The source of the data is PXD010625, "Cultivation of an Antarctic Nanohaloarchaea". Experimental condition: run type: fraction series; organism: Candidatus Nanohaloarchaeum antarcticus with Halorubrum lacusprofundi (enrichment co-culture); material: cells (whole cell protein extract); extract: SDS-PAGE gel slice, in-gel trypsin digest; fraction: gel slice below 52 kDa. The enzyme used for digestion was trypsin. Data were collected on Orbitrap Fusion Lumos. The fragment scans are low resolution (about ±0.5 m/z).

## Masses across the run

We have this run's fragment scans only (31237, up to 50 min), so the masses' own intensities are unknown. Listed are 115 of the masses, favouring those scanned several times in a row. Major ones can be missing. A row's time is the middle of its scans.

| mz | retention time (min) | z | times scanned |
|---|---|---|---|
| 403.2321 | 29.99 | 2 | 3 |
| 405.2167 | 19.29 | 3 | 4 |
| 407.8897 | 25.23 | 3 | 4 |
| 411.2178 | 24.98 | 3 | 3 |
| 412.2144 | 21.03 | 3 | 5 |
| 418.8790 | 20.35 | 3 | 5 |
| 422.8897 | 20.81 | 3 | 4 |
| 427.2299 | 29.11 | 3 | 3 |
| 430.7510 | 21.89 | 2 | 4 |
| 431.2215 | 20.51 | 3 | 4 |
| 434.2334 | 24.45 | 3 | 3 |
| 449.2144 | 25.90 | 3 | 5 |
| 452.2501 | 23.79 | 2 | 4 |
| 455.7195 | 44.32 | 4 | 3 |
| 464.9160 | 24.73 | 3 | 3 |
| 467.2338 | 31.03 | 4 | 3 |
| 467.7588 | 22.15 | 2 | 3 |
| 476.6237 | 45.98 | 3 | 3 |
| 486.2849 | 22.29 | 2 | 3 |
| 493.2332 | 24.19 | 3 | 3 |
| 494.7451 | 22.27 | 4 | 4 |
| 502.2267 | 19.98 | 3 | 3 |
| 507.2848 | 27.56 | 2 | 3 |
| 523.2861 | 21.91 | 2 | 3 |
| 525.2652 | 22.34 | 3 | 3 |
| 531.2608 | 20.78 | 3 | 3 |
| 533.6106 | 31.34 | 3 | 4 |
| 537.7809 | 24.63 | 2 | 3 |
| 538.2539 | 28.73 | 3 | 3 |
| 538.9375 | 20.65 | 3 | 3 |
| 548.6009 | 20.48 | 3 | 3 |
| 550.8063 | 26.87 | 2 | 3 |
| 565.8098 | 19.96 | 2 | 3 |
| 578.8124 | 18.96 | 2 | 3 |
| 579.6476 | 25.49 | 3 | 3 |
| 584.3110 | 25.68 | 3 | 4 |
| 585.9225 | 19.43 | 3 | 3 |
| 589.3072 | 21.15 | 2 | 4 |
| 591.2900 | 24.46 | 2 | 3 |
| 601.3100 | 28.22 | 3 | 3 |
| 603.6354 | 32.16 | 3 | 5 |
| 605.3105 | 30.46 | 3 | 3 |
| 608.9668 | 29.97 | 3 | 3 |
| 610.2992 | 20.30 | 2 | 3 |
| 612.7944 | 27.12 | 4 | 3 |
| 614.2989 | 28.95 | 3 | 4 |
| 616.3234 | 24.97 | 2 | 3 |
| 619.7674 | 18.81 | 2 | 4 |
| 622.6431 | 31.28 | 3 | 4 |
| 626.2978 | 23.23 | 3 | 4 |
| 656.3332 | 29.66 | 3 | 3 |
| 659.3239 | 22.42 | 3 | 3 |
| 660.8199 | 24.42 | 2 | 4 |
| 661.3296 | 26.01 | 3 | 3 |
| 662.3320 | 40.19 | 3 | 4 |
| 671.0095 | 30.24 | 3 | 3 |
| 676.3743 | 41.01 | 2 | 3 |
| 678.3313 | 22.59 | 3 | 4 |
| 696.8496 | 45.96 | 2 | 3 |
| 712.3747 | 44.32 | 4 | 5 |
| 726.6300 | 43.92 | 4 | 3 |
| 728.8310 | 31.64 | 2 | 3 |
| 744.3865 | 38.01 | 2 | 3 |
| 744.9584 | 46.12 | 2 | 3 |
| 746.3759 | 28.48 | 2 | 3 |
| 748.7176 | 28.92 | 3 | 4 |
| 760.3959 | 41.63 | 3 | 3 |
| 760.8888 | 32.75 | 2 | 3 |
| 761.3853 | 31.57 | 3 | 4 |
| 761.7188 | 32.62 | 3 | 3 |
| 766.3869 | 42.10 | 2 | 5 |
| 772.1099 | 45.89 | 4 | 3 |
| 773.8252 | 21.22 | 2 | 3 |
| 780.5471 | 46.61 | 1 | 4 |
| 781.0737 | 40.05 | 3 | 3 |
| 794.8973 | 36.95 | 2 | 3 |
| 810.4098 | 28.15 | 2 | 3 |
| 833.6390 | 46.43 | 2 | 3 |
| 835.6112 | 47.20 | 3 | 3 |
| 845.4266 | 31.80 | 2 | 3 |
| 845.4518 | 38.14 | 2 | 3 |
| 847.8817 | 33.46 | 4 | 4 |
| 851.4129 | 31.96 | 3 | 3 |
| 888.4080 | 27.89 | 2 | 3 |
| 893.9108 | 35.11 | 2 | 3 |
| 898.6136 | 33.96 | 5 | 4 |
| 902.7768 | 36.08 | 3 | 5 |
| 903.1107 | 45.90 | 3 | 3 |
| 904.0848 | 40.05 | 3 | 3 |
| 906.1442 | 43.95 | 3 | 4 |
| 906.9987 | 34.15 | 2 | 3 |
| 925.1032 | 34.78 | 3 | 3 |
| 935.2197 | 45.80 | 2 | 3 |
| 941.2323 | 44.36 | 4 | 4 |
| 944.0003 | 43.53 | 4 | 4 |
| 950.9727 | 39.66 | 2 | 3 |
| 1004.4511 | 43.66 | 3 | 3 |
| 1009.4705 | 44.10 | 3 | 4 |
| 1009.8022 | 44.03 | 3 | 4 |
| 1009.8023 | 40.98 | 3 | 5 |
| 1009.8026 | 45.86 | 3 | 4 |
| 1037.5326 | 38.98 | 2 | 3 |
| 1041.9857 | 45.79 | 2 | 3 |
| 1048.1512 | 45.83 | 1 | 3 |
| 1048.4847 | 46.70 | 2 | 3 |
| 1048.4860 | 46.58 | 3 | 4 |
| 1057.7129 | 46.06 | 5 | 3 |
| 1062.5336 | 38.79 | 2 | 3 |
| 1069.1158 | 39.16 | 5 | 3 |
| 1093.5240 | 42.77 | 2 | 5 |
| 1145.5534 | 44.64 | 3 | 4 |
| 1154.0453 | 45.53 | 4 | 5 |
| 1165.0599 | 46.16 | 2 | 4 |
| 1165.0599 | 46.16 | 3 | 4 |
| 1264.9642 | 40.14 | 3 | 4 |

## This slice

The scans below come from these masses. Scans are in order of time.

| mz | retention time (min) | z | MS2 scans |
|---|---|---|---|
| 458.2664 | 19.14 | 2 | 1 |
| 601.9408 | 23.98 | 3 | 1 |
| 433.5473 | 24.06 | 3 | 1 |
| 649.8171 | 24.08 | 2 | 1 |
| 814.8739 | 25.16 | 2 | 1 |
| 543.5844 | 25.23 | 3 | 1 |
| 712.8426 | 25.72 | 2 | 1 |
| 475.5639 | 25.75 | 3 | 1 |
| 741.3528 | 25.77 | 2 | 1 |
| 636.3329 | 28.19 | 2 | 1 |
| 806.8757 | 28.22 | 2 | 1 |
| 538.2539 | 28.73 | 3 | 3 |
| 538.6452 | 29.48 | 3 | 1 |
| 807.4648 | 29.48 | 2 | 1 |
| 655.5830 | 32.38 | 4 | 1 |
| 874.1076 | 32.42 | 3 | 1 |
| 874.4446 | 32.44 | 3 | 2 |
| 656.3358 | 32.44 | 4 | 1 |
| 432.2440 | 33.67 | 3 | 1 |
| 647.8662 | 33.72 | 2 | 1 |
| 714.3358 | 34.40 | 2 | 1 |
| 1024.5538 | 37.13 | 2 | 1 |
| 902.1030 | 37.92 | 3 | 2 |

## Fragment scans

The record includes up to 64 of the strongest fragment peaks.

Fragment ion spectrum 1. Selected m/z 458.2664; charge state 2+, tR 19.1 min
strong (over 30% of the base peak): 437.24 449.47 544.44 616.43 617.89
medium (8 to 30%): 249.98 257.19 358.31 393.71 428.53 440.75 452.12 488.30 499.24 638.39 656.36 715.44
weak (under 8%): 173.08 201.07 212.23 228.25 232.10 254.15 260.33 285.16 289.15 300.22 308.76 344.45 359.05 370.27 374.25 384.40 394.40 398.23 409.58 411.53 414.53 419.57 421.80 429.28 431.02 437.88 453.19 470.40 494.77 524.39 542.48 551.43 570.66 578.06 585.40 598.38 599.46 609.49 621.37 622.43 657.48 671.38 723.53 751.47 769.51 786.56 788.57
Proposed sequence: EAVKNNLK (0.99)
Marked peaks: y2 = 260.33; y3 = 374.25; y4 = 488.30; y5 = 616.43; y6 = 715.44; y6++ = 358.31; y7 = 786.56; y7++ = 393.71; b2 = 201.07; b3 = 300.22; b6 = 656.36; b5-H2O = 524.39; b6-H2O = 638.39; b7-H2O = 751.47; a2 = 173.08; parent-H2O++ = 449.47; b6 M+1 = 657.48

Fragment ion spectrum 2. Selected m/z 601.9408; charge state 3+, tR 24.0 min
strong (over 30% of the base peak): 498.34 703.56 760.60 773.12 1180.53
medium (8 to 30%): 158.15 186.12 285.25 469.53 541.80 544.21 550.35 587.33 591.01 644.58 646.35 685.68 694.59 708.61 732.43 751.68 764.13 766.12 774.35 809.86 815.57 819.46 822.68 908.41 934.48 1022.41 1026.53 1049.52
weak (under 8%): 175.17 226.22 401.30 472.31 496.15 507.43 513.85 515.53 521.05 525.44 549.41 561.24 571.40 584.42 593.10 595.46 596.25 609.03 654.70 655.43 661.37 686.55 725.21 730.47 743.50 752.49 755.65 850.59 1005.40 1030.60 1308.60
Proposed sequence: NAVNPQMDDSPHPPER (0.99)
Marked peaks: y1 = 175.17; y3 = 401.30; y4 = 498.34; y6 = 732.43; y7 = 819.46; y8 = 934.48; y9 = 1049.52; y9++ = 525.44; y10 = 1180.53; y10++ = 591.01; y11 = 1308.60; y11++ = 654.70; y12++ = 703.56; y12+++ = 469.53; y13++ = 760.60; y14++ = 809.86; b2 = 186.12; b3 = 285.25; b5 = 496.15; b15++ = 815.57; y12-H2O++ = 694.59; a2 or y1-NH3 = 158.15

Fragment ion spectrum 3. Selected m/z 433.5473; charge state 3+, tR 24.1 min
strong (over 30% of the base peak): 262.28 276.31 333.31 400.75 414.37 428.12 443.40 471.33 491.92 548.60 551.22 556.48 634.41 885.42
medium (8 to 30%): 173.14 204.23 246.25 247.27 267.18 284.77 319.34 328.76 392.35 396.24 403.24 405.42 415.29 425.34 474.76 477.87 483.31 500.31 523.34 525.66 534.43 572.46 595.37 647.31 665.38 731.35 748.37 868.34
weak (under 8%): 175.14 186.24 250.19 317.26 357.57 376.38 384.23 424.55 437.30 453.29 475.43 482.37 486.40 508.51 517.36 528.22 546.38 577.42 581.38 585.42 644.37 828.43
Proposed sequence: HEFHNYGPLGK (0.99)
Marked peaks: y2 = 204.23; y3 = 317.26; y4 = 414.37; y5 = 471.33; y6 = 634.41; y7 = 748.37; y10++ = 581.38; b2 = 267.18; b4 = 551.22; b4++ = 276.31; b5 = 665.38; b5++ = 333.31; b6 = 828.43; b8++ = 491.92; b9++ = 548.60; y2-H2O = 186.24; y10-H2O++ = 572.46; b5-H2O = 647.31; a4 = 523.34; b3-H2O or y4-H2O = 396.24; y8++ or b7++ = 443.40; b7 or y8 = 885.42; y4 M+1 = 415.29

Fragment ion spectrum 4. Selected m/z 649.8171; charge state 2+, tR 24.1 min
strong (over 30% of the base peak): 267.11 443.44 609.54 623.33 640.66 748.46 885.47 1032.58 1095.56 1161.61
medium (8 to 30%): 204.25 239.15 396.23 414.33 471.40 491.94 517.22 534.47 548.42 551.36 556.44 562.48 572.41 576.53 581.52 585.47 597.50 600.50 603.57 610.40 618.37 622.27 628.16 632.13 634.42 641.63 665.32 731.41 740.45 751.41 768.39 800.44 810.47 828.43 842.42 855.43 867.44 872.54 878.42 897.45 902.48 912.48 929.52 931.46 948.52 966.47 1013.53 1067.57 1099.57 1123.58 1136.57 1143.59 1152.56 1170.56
Same neutral mass as scan 3, in a different charge state and at about the same time. Shared peaks include that scan's b4, b5, b6, y2, y5, y6, y7 and y10++.
Proposed sequence: HEFHNYGPLGK (0.99)
Marked peaks: y2 = 204.25; y5 = 471.40; y6 = 634.42; y7 = 748.46; y8 = 885.47; y9 = 1032.58; y10 = 1161.61; y10++ = 581.52; b2 = 267.11; b4 = 551.36; b5 = 665.32; b6 = 828.43; b9 = 1095.56; b10 = 1152.56; y7-NH3 = 731.41; y10-H2O = 1143.59; b3-H2O = 396.23; b6-H2O = 810.47; b7-H2O = 867.44; a2 = 239.15; a6 = 800.44; a9 = 1067.57; y4 or b3 = 414.33; y8++ or b7++ = 443.44; parent-H2O++ = 640.66

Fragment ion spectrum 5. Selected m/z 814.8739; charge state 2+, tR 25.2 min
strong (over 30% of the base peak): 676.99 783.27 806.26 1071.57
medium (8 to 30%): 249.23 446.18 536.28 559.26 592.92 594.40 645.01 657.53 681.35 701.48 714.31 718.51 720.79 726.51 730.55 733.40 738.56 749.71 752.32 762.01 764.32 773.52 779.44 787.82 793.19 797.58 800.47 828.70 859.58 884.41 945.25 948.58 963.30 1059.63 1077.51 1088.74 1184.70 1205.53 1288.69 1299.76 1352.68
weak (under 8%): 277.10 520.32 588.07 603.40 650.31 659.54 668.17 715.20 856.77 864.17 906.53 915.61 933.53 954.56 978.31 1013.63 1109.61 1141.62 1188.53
Proposed sequence: YIFQEM(ox)SGHGGTTGK (0.99)
Marked peaks: y6 = 520.32; y7 = 657.53; y8 = 714.31; y10 = 948.58; y11 = 1077.51; y12 = 1205.53; y13 = 1352.68; y13++ = 676.99; b2 = 277.10; b5 = 681.35; b7 = 915.61; b9 = 1109.61; y5-NH3 = 446.18; y12-NH3 = 1188.53; b8-H2O = 954.56; a2 = 249.23; a6 = 800.47; parent-H2O++ = 806.26; y8 M+1 = 715.20

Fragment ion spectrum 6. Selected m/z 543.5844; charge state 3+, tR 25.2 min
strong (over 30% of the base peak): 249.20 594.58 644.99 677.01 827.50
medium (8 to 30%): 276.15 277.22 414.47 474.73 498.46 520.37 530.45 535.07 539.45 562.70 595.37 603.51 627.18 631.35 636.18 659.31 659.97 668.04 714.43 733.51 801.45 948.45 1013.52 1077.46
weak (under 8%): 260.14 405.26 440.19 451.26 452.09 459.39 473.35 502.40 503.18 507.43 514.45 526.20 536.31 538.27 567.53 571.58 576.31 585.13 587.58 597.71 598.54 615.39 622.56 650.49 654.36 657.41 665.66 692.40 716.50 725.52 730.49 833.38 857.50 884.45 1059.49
The same neutral mass as scan 5, at another charge and at about the same time. Shared peaks include scan 5's b2, y6, y7, y8, y10, y11 and y13++.
Proposed sequence: YIFQEM(ox)SGHGGTTGK (0.99)
Marked peaks: y6 = 520.37; y7 = 657.41; y8 = 714.43; y9 = 801.45; y10 = 948.45; y10++ = 474.73; y11 = 1077.46; y11++ = 539.45; y13++ = 677.01; b2 = 277.22; y6-H2O = 502.40; y11-H2O = 1059.49; y11-H2O++ = 530.45; y13-H2O++ = 668.04; a2 = 249.20; y12++ or b11-H2O++ = 603.51

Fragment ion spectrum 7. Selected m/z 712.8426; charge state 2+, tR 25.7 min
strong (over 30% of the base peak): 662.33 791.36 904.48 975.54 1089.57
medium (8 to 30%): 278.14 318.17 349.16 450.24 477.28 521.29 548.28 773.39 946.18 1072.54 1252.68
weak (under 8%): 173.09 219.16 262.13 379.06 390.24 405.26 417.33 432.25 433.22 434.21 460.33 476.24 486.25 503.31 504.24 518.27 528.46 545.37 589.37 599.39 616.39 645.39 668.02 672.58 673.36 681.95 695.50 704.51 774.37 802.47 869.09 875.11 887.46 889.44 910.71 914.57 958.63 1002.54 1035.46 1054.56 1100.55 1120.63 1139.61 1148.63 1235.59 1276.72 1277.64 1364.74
Proposed sequence: ATYNALENASQSR (0.99)
Marked peaks: y2 = 262.13; y3 = 390.24; y4 = 477.28; y5 = 548.28; y6 = 662.33; y7 = 791.36; y8 = 904.48; y9 = 975.54; y10 = 1089.57; y10++ = 545.37; y11 = 1252.68; b2 = 173.09; b4 = 450.24; b5 = 521.29; b10 = 1035.46; y4-NH3 = 460.33; y6-NH3 = 645.39; y7-H2O = 773.39; y8-NH3 = 887.46; y10-NH3 = 1072.54; y11-NH3 = 1235.59; b3-H2O = 318.17; b4-H2O = 432.25; b4-NH3 = 433.22; b5-H2O = 503.31; b6-H2O = 616.39

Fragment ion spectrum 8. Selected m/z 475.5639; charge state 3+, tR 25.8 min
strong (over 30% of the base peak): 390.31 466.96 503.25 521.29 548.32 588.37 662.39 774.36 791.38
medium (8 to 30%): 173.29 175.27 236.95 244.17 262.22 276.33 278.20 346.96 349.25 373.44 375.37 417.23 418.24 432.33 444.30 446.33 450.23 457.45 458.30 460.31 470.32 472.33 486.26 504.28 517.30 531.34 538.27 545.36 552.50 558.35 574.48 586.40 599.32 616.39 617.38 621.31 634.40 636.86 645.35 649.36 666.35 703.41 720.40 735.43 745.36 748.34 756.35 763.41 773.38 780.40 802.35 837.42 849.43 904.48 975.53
Same neutral mass as scan 7, at another charge and at about the same time. Shared peaks include that scan's y2, y3, y5, y6, y7, y8, y9 and y10++.
Proposed sequence: ATYNALENASQSR (0.99)
Marked peaks: y1 = 175.27; y2 = 262.22; y3 = 390.31; y5 = 548.32; y6 = 662.39; y7 = 791.38; y8 = 904.48; y9 = 975.53; y10++ = 545.36; b4 = 450.23; b5 = 521.29; b6 = 634.40; b7 = 763.41; y2-H2O = 244.17; y5-NH3 = 531.34; y6-NH3 = 645.35; b5-H2O = 503.25; b6-H2O = 616.39; b7-H2O = 745.36; b6-H2O M+1 = 617.38

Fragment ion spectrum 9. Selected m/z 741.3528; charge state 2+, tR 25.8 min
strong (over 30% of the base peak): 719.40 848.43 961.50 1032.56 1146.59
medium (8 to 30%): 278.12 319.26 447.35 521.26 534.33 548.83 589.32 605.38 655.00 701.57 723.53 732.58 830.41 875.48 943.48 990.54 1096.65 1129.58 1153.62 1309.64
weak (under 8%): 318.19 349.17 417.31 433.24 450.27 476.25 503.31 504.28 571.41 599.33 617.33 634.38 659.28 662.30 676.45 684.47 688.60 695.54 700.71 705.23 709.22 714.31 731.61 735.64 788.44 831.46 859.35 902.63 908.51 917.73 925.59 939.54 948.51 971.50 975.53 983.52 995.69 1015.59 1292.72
Proposed sequence: unidentified

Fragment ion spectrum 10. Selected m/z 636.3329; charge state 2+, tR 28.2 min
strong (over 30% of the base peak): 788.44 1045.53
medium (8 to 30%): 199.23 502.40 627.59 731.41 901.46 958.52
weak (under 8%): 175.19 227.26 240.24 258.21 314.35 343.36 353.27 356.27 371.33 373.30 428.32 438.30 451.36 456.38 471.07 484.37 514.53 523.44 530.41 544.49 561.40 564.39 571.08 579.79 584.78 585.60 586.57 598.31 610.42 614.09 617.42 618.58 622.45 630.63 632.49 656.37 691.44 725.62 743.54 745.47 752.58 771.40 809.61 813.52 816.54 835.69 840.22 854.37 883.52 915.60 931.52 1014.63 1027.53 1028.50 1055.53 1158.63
Proposed sequence: LLSGLGNDEPTR (0.99)
Marked peaks: y1 = 175.19; y3 = 373.30; y4 = 502.40; y5 = 617.42; y6 = 731.41; y7 = 788.44; y8 = 901.46; y8++ = 451.36; y9 = 958.52; y10 = 1045.53; y11 = 1158.63; y11++ = 579.79; b2 = 227.26; b3 = 314.35; b4 = 371.33; y2-H2O = 258.21; y7-NH3 = 771.40; y10-H2O = 1027.53; b4-H2O = 353.27; b8-H2O = 752.58; a2 = 199.23; a4 = 343.36; a5 = 456.38; parent-H2O++ = 627.59; y5 M+1 = 618.58

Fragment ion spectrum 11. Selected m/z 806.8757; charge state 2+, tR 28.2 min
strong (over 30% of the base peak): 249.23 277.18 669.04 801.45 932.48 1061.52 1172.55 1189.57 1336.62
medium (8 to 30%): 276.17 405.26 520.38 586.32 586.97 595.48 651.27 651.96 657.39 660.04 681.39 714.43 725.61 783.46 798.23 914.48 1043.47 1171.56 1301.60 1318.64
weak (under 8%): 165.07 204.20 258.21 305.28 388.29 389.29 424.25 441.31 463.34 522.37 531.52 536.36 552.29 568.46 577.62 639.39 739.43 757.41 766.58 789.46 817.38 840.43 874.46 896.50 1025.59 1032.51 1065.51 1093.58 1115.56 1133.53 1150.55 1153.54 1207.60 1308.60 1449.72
Against scan 6, this peptide measures about 15.99 Da lighter. The peaks in common include scan 6's b2, y6, y7, y8 and y9. Shifted by that mass, divided by the ion's charge: scan 6's y10 to 932.48, y11 to 1061.52, y11++ to 531.52, y13++ to 669.04.
Proposed sequence: YIFQEMSGHGGTTGK (0.99)
Marked peaks: y2 = 204.20; y3 = 305.28; y5 = 463.34; y6 = 520.38; y7 = 657.39; y8 = 714.43; y9 = 801.45; y10 = 932.48; y11 = 1061.52; y11++ = 531.52; y12 = 1189.57; y12++ = 595.48; y13 = 1336.62; y13++ = 669.04; y14++ = 725.61; b2 = 277.18; b3 = 424.25; b4 = 552.29; b5 = 681.39; b9 = 1093.58; b10 = 1150.55; b11 = 1207.60; b12 = 1308.60; y4-H2O = 388.29; y4-NH3 = 389.29; y7-H2O = 639.39; y9-H2O = 783.46; y10-H2O = 914.48; y11-H2O = 1043.47; y11-H2O++ = 522.37; y12-H2O = 1171.56; y12-NH3 = 1172.55; y12-H2O++ = 586.32; y13-H2O = 1318.64; y13-H2O++ = 660.04; b10-NH3 = 1133.53; a2 = 249.23; a9 = 1065.51; parent-H2O++ = 798.23

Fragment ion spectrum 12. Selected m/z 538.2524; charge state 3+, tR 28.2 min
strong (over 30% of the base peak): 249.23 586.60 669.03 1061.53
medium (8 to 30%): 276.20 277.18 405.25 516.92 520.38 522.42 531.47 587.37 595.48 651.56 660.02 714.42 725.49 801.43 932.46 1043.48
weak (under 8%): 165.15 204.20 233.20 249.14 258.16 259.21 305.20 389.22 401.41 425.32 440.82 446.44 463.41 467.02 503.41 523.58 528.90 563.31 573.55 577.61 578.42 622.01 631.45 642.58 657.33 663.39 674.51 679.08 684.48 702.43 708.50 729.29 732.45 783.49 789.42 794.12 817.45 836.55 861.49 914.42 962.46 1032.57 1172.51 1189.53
Same neutral mass as scan 11, at another charge and at about the same time. The peaks in common include scan 11's y7, y8, y9, y10, y11, y11++, y13++ and y14++.
Proposed sequence: YIFQEMSGHGGTTGK (0.99)
Marked peaks: y2 = 204.20; y3 = 305.20; y5 = 463.41; y6 = 520.38; y7 = 657.33; y8 = 714.42; y9 = 801.43; y9++ = 401.41; y10 = 932.46; y11 = 1061.53; y11++ = 531.47; y13++ = 669.03; y14++ = 725.49; y4-NH3 = 389.22; y10-H2O = 914.42; y11-H2O = 1043.48; y11-H2O++ = 522.42; y12-NH3 = 1172.51; y12-H2O++ = 586.60; y13-H2O++ = 660.02; b2-H2O = 259.21; b5-H2O = 663.39; a2 = 249.23; y12++ or b11-H2O++ = 595.48

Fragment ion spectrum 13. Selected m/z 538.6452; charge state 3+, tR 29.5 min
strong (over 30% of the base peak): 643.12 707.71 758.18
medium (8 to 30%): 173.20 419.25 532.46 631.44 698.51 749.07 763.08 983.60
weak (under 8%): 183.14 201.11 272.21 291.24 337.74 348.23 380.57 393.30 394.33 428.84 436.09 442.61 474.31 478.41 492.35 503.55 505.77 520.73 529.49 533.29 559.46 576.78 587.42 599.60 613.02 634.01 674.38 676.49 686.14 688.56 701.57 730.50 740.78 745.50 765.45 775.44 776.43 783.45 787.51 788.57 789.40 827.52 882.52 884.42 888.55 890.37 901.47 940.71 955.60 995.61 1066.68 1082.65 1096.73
Proposed sequence: VTESTRLPVVIAGGSK (0.99)
Marked peaks: y4 = 348.23; y5 = 419.25; y6 = 532.46; y7 = 631.44; y8 = 730.50; y9 = 827.52; y11 = 1096.73; y12++ = 599.60; y13++ = 643.12; y14++ = 707.71; y15++ = 758.18; b2 = 201.11; b6 = 674.38; b7 = 787.51; b8 = 884.42; b9 = 983.60; b9++ = 492.35; b10 = 1082.65; y14-H2O++ = 698.51; y15-H2O++ = 749.07; a2 = 173.20; y6 M+1 = 533.29; b7 M+1 = 788.57

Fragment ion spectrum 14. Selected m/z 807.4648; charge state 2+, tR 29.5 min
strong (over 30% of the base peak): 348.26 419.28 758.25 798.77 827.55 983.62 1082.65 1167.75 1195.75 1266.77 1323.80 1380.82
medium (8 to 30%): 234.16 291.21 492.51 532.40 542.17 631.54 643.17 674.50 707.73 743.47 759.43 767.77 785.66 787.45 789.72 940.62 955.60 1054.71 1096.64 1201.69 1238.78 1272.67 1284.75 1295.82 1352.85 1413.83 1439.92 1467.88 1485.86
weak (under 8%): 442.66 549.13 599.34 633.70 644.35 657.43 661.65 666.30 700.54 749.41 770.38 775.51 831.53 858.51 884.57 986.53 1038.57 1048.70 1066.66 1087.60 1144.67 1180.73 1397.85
Same neutral mass as scan 13, at another charge and at about the same time. Recurring here: scan 13's y6, y7, y9, y11, y12++, y13++, y14++ and y15++.
Proposed sequence: VTESTRLPVVIAGGSK (0.99)
Marked peaks: y2 = 234.16; y3 = 291.21; y4 = 348.26; y5 = 419.28; y6 = 532.40; y7 = 631.54; y9 = 827.55; y10 = 940.62; y11 = 1096.64; y11++ = 549.13; y12++ = 599.34; y13 = 1284.75; y13++ = 643.17; y14 = 1413.83; y14++ = 707.73; y15++ = 758.25; b6 = 674.50; b7 = 787.45; b8 = 884.57; b9 = 983.62; b9++ = 492.51; b10 = 1082.65; b11 = 1195.75; b12 = 1266.77; b13 = 1323.80; b14 = 1380.82; b15 = 1467.88; y12-NH3 = 1180.73; b6-NH3 = 657.43; b7-NH3 = 770.38; a9 = 955.60; a10 = 1054.71; a12 = 1238.78; a13 = 1295.82; a14 = 1352.85; parent-H2O++ = 798.77

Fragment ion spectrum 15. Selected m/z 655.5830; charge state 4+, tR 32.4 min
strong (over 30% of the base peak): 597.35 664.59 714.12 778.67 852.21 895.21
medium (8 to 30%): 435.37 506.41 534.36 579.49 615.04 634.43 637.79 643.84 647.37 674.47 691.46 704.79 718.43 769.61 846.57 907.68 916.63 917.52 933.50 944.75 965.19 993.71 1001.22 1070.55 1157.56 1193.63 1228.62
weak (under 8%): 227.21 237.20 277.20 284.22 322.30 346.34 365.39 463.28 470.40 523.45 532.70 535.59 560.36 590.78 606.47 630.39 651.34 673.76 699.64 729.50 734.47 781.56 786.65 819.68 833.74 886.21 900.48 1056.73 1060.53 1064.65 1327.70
Proposed sequence: HALLAQGPEFEVVASHSQALAQC(cam)R (0.99)
Marked peaks: y3 = 463.28; y4 = 534.36; y5 = 647.37; y6 = 718.43; y7 = 846.57; y8 = 933.50; y9 = 1070.55; y10 = 1157.56; y10++ = 579.49; y11 = 1228.62; y11++ = 615.04; y12 = 1327.70; y12++ = 664.59; y13++ = 714.12; y14++ = 778.67; y15++ = 852.21; y16++ = 916.63; y17++ = 965.19; y17+++ = 643.84; y18++ = 993.71; b3 = 322.30; b4 = 435.37; b5 = 506.41; b6 = 634.43; b7 = 691.46; b7++ = 346.34; b9 = 917.52; b10 = 1064.65; b11 = 1193.63; b11++ = 597.35; y5-NH3 = 630.39; y14-H2O++ = 769.61; y16-H2O++ = 907.68; b7-NH3 = 674.47; b9-NH3 = 900.48; a6 = 606.47; b12-H2O++ or y17-H2O+++ = 637.79

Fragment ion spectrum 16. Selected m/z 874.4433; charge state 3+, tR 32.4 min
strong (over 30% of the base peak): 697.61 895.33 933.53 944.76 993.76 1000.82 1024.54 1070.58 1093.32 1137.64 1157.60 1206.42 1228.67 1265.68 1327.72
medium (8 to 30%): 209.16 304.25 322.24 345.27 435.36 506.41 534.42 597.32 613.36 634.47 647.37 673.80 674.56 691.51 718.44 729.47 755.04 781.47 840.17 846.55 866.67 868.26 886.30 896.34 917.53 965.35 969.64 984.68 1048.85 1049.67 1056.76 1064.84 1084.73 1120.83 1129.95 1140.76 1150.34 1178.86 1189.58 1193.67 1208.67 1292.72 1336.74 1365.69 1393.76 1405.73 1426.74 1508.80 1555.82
Proposed sequence: HALLAQGPEFEVVASHSQALAQC(cam)R with an M+2 precursor (0.99)
Marked peaks: y4 = 534.42; y5 = 647.37; y6 = 718.44; y7 = 846.55; y8 = 933.53; y9 = 1070.58; y10 = 1157.60; y11 = 1228.67; y12 = 1327.72; y13 = 1426.74; y14 = 1555.82; y17++ = 965.35; y18++ = 993.76; y20++ = 1093.32; y22++ = 1206.42; b2 = 209.16; b3 = 322.24; b4 = 435.36; b5 = 506.41; b6 = 634.47; b7 = 691.51; b9 = 917.53; b11 = 1193.67; b11++ = 597.32; b12 = 1292.72; y18-H2O++ = 984.68; y21-H2O++ = 1140.76; b3-H2O = 304.25

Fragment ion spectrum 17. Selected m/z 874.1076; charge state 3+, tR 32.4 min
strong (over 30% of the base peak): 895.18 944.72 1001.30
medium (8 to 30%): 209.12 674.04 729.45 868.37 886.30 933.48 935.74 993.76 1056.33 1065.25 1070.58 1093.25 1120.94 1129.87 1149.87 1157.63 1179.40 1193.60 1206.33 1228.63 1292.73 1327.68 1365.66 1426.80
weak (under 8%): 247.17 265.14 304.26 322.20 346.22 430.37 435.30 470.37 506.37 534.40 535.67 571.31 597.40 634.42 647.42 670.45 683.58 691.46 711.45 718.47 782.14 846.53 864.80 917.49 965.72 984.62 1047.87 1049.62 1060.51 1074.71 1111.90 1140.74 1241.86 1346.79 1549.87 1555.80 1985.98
Proposed sequence: HALLAQGPEFEVVASHSQALAQC(cam)R with an M+1 precursor (0.99)
Marked peaks: y4 = 534.40; y5 = 647.42; y6 = 718.47; y7 = 846.53; y8 = 933.48; y9 = 1070.58; y10 = 1157.63; y11 = 1228.63; y12 = 1327.68; y13 = 1426.80; y14 = 1555.80; y18 = 1985.98; y18++ = 993.76; y20++ = 1093.25; y20+++ = 729.45; y21++ = 1149.87; y22++ = 1206.33; y23++ = 1241.86; b2 = 209.12; b3 = 322.20; b4 = 435.30; b5 = 506.37; b6 = 634.42; b7 = 691.46; b7++ = 346.22; b9 = 917.49; b11 = 1193.60; b11++ = 597.40; b12 = 1292.73; b15 = 1549.87; y18-H2O++ = 984.62; b3-H2O = 304.26

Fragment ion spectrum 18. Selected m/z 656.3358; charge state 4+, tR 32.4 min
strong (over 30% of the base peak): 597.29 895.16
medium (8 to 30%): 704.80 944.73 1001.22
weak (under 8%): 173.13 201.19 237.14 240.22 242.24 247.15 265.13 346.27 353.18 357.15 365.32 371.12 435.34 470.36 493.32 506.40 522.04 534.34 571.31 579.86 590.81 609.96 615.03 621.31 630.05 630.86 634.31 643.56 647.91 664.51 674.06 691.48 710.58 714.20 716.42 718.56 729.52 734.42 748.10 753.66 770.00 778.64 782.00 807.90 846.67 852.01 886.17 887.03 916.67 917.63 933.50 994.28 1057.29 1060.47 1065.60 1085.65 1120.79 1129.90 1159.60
Proposed sequence: HALLAQGPEFEVVASHSQALAQC(cam)R with an M+3 precursor (0.99)
Marked peaks: y6 = 718.56; y7 = 846.67; y12++ = 664.51; y13++ = 714.20; y14++ = 778.64; y15++ = 852.01; b9 = 917.63; b11++ = 597.29

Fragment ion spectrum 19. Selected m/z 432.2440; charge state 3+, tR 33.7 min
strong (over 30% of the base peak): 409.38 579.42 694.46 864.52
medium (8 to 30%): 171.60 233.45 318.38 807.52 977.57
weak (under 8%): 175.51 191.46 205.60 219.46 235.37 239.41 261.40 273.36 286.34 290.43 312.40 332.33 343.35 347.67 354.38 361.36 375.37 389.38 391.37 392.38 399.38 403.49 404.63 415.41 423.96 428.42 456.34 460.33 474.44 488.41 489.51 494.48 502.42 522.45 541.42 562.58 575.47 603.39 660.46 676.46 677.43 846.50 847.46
Proposed sequence: VAFIGIDGLPHR (0.90)
Marked peaks: y2 = 312.40; y3 = 409.38; y4 = 522.45; y5 = 579.42; y6 = 694.46; y6++ = 347.67; y7 = 807.52; y7++ = 404.63; y8 = 864.52; y9 = 977.57; y9++ = 489.51; b3 = 318.38; b5 = 488.41; y3-NH3 = 392.38; y6-NH3 = 677.43

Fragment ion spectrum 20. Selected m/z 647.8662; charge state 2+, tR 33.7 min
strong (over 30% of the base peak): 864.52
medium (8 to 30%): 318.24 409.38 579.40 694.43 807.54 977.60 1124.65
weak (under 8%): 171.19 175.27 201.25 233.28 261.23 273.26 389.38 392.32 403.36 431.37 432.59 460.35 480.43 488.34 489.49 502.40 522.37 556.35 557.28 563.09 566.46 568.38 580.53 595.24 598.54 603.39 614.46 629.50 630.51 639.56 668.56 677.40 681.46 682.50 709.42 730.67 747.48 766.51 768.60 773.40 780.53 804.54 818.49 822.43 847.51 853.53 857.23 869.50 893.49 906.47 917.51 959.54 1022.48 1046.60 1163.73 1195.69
The same neutral mass as scan 19, at another charge and at about the same time. Recurring here: scan 19's b5, y3, y4, y5, y6, y7, y8 and y9.
Proposed sequence: VAFIGIDGLPHR (0.99)
Marked peaks: y1 = 175.27; y3 = 409.38; y4 = 522.37; y5 = 579.40; y6 = 694.43; y7 = 807.54; y8 = 864.52; y9 = 977.60; y10 = 1124.65; y11 = 1195.69; y11++ = 598.54; b2 = 171.19; b3 = 318.24; b4 = 431.37; b5 = 488.34; b8 = 773.40; y3-NH3 = 392.32; y6-NH3 = 677.40; y8-NH3 = 847.51; y9-H2O = 959.54; a4 = 403.36; a5 = 460.35; y5 M+1 = 580.53

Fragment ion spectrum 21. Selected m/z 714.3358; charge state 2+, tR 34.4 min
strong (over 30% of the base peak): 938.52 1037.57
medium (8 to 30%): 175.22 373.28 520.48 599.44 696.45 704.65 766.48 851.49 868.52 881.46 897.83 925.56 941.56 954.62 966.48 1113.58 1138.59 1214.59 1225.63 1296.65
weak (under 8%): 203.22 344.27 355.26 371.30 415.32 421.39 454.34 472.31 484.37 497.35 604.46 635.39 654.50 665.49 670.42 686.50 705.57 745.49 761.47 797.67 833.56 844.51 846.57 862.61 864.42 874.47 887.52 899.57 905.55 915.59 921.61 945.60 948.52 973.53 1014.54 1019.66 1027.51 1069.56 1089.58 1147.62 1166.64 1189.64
Proposed sequence: MASTVGDMDVFVR (0.99)
Marked peaks: y1 = 175.22; y3 = 421.39; y4 = 520.48; y5 = 635.39; y6 = 766.48; y7 = 881.46; y8 = 938.52; y9 = 1037.57; y10 = 1138.59; y11 = 1225.63; y12 = 1296.65; b2 = 203.22; y7-NH3 = 864.42; y9-H2O = 1019.66; b4-H2O = 373.28; b5-H2O = 472.31

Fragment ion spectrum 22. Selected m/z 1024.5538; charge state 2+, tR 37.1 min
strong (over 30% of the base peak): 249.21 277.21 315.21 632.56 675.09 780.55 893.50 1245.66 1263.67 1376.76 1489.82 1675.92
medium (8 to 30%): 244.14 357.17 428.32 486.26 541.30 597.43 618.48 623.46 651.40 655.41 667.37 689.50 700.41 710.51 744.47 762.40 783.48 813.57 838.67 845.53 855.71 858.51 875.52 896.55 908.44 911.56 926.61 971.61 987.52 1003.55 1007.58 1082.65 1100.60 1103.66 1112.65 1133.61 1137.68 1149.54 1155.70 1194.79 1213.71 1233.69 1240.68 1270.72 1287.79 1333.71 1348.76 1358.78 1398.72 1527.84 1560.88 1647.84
Proposed sequence: IYEGTSEIQKNIIADQIL (0.70)
Marked peaks: y10 = 1155.70; b2 = 277.21; b6 = 651.40; b7 = 780.55; b8 = 893.50; b10 = 1149.54; b11 = 1263.67; b11++ = 632.56; b12 = 1376.76; b13 = 1489.82; b14 = 1560.88; b15 = 1675.92; b15++ = 838.67; y5-H2O = 541.30; y6-NH3 = 655.41; y10-H2O = 1137.68; b7-H2O = 762.40; b8-H2O = 875.52; b9-H2O = 1003.55; b11-H2O = 1245.66; b12-H2O = 1358.78; a2 = 249.21; a12 = 1348.76

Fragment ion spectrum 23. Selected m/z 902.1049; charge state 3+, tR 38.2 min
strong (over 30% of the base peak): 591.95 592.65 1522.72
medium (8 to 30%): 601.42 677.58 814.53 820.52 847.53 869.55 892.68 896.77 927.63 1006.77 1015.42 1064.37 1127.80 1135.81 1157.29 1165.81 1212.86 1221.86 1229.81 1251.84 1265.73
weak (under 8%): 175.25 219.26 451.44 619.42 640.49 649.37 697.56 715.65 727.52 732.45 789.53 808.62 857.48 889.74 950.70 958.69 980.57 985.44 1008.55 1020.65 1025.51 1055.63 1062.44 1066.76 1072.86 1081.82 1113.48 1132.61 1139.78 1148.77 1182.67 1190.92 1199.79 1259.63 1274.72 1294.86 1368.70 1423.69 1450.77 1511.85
Proposed sequence: VFQGEDLDAFREDVRAEFEYLR (0.99)
Marked peaks: y1 = 175.25; y3 = 451.44; y5 = 727.52; y7 = 927.63; y9 = 1182.67; y9++ = 591.95; y10++ = 649.37; y14+++ = 601.42; y15++ = 958.69; y16++ = 1015.42; y17++ = 1072.86; y19++ = 1165.81; y20++ = 1229.81; y20+++ = 820.52; y21+++ = 869.55; b7 = 789.53; b13 = 1522.72; b15++ = 889.74; b19++ = 1127.80; b21++ = 1265.73; b17-H2O++ = 980.57; a2 = 219.26

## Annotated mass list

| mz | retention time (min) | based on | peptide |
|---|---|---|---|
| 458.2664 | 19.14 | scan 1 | EAVKNNLK |
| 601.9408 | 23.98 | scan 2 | NAVNPQMDDSPHPPER |
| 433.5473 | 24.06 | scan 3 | HEFHNYGPLGK |
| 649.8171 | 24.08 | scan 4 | HEFHNYGPLGK |
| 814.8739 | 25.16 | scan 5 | YIFQEM(ox)SGHGGTTGK |
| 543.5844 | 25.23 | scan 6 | YIFQEM(ox)SGHGGTTGK |
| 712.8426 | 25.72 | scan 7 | ATYNALENASQSR |
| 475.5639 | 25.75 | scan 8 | ATYNALENASQSR |
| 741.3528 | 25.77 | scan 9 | unassigned |
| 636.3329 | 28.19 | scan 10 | LLSGLGNDEPTR |
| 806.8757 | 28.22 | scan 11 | YIFQEMSGHGGTTGK |
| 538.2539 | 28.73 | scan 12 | YIFQEMSGHGGTTGK |
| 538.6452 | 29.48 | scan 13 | VTESTRLPVVIAGGSK |
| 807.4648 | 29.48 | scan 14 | VTESTRLPVVIAGGSK |
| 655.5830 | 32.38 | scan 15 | HALLAQGPEFEVVASHSQALAQC(cam)R |
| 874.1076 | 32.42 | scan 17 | HALLAQGPEFEVVASHSQALAQC(cam)R with an M+1 precursor |
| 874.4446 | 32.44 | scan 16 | HALLAQGPEFEVVASHSQALAQC(cam)R with an M+2 precursor |
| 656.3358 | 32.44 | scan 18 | HALLAQGPEFEVVASHSQALAQC(cam)R with an M+3 precursor |
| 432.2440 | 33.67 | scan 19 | VAFIGIDGLPHR |
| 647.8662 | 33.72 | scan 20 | VAFIGIDGLPHR |
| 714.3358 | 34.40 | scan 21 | MASTVGDMDVFVR |
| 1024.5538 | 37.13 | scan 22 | IYEGTSEIQKNIIADQIL (uncertain) |
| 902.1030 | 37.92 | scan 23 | VFQGEDLDAFREDVRAEFEYLR |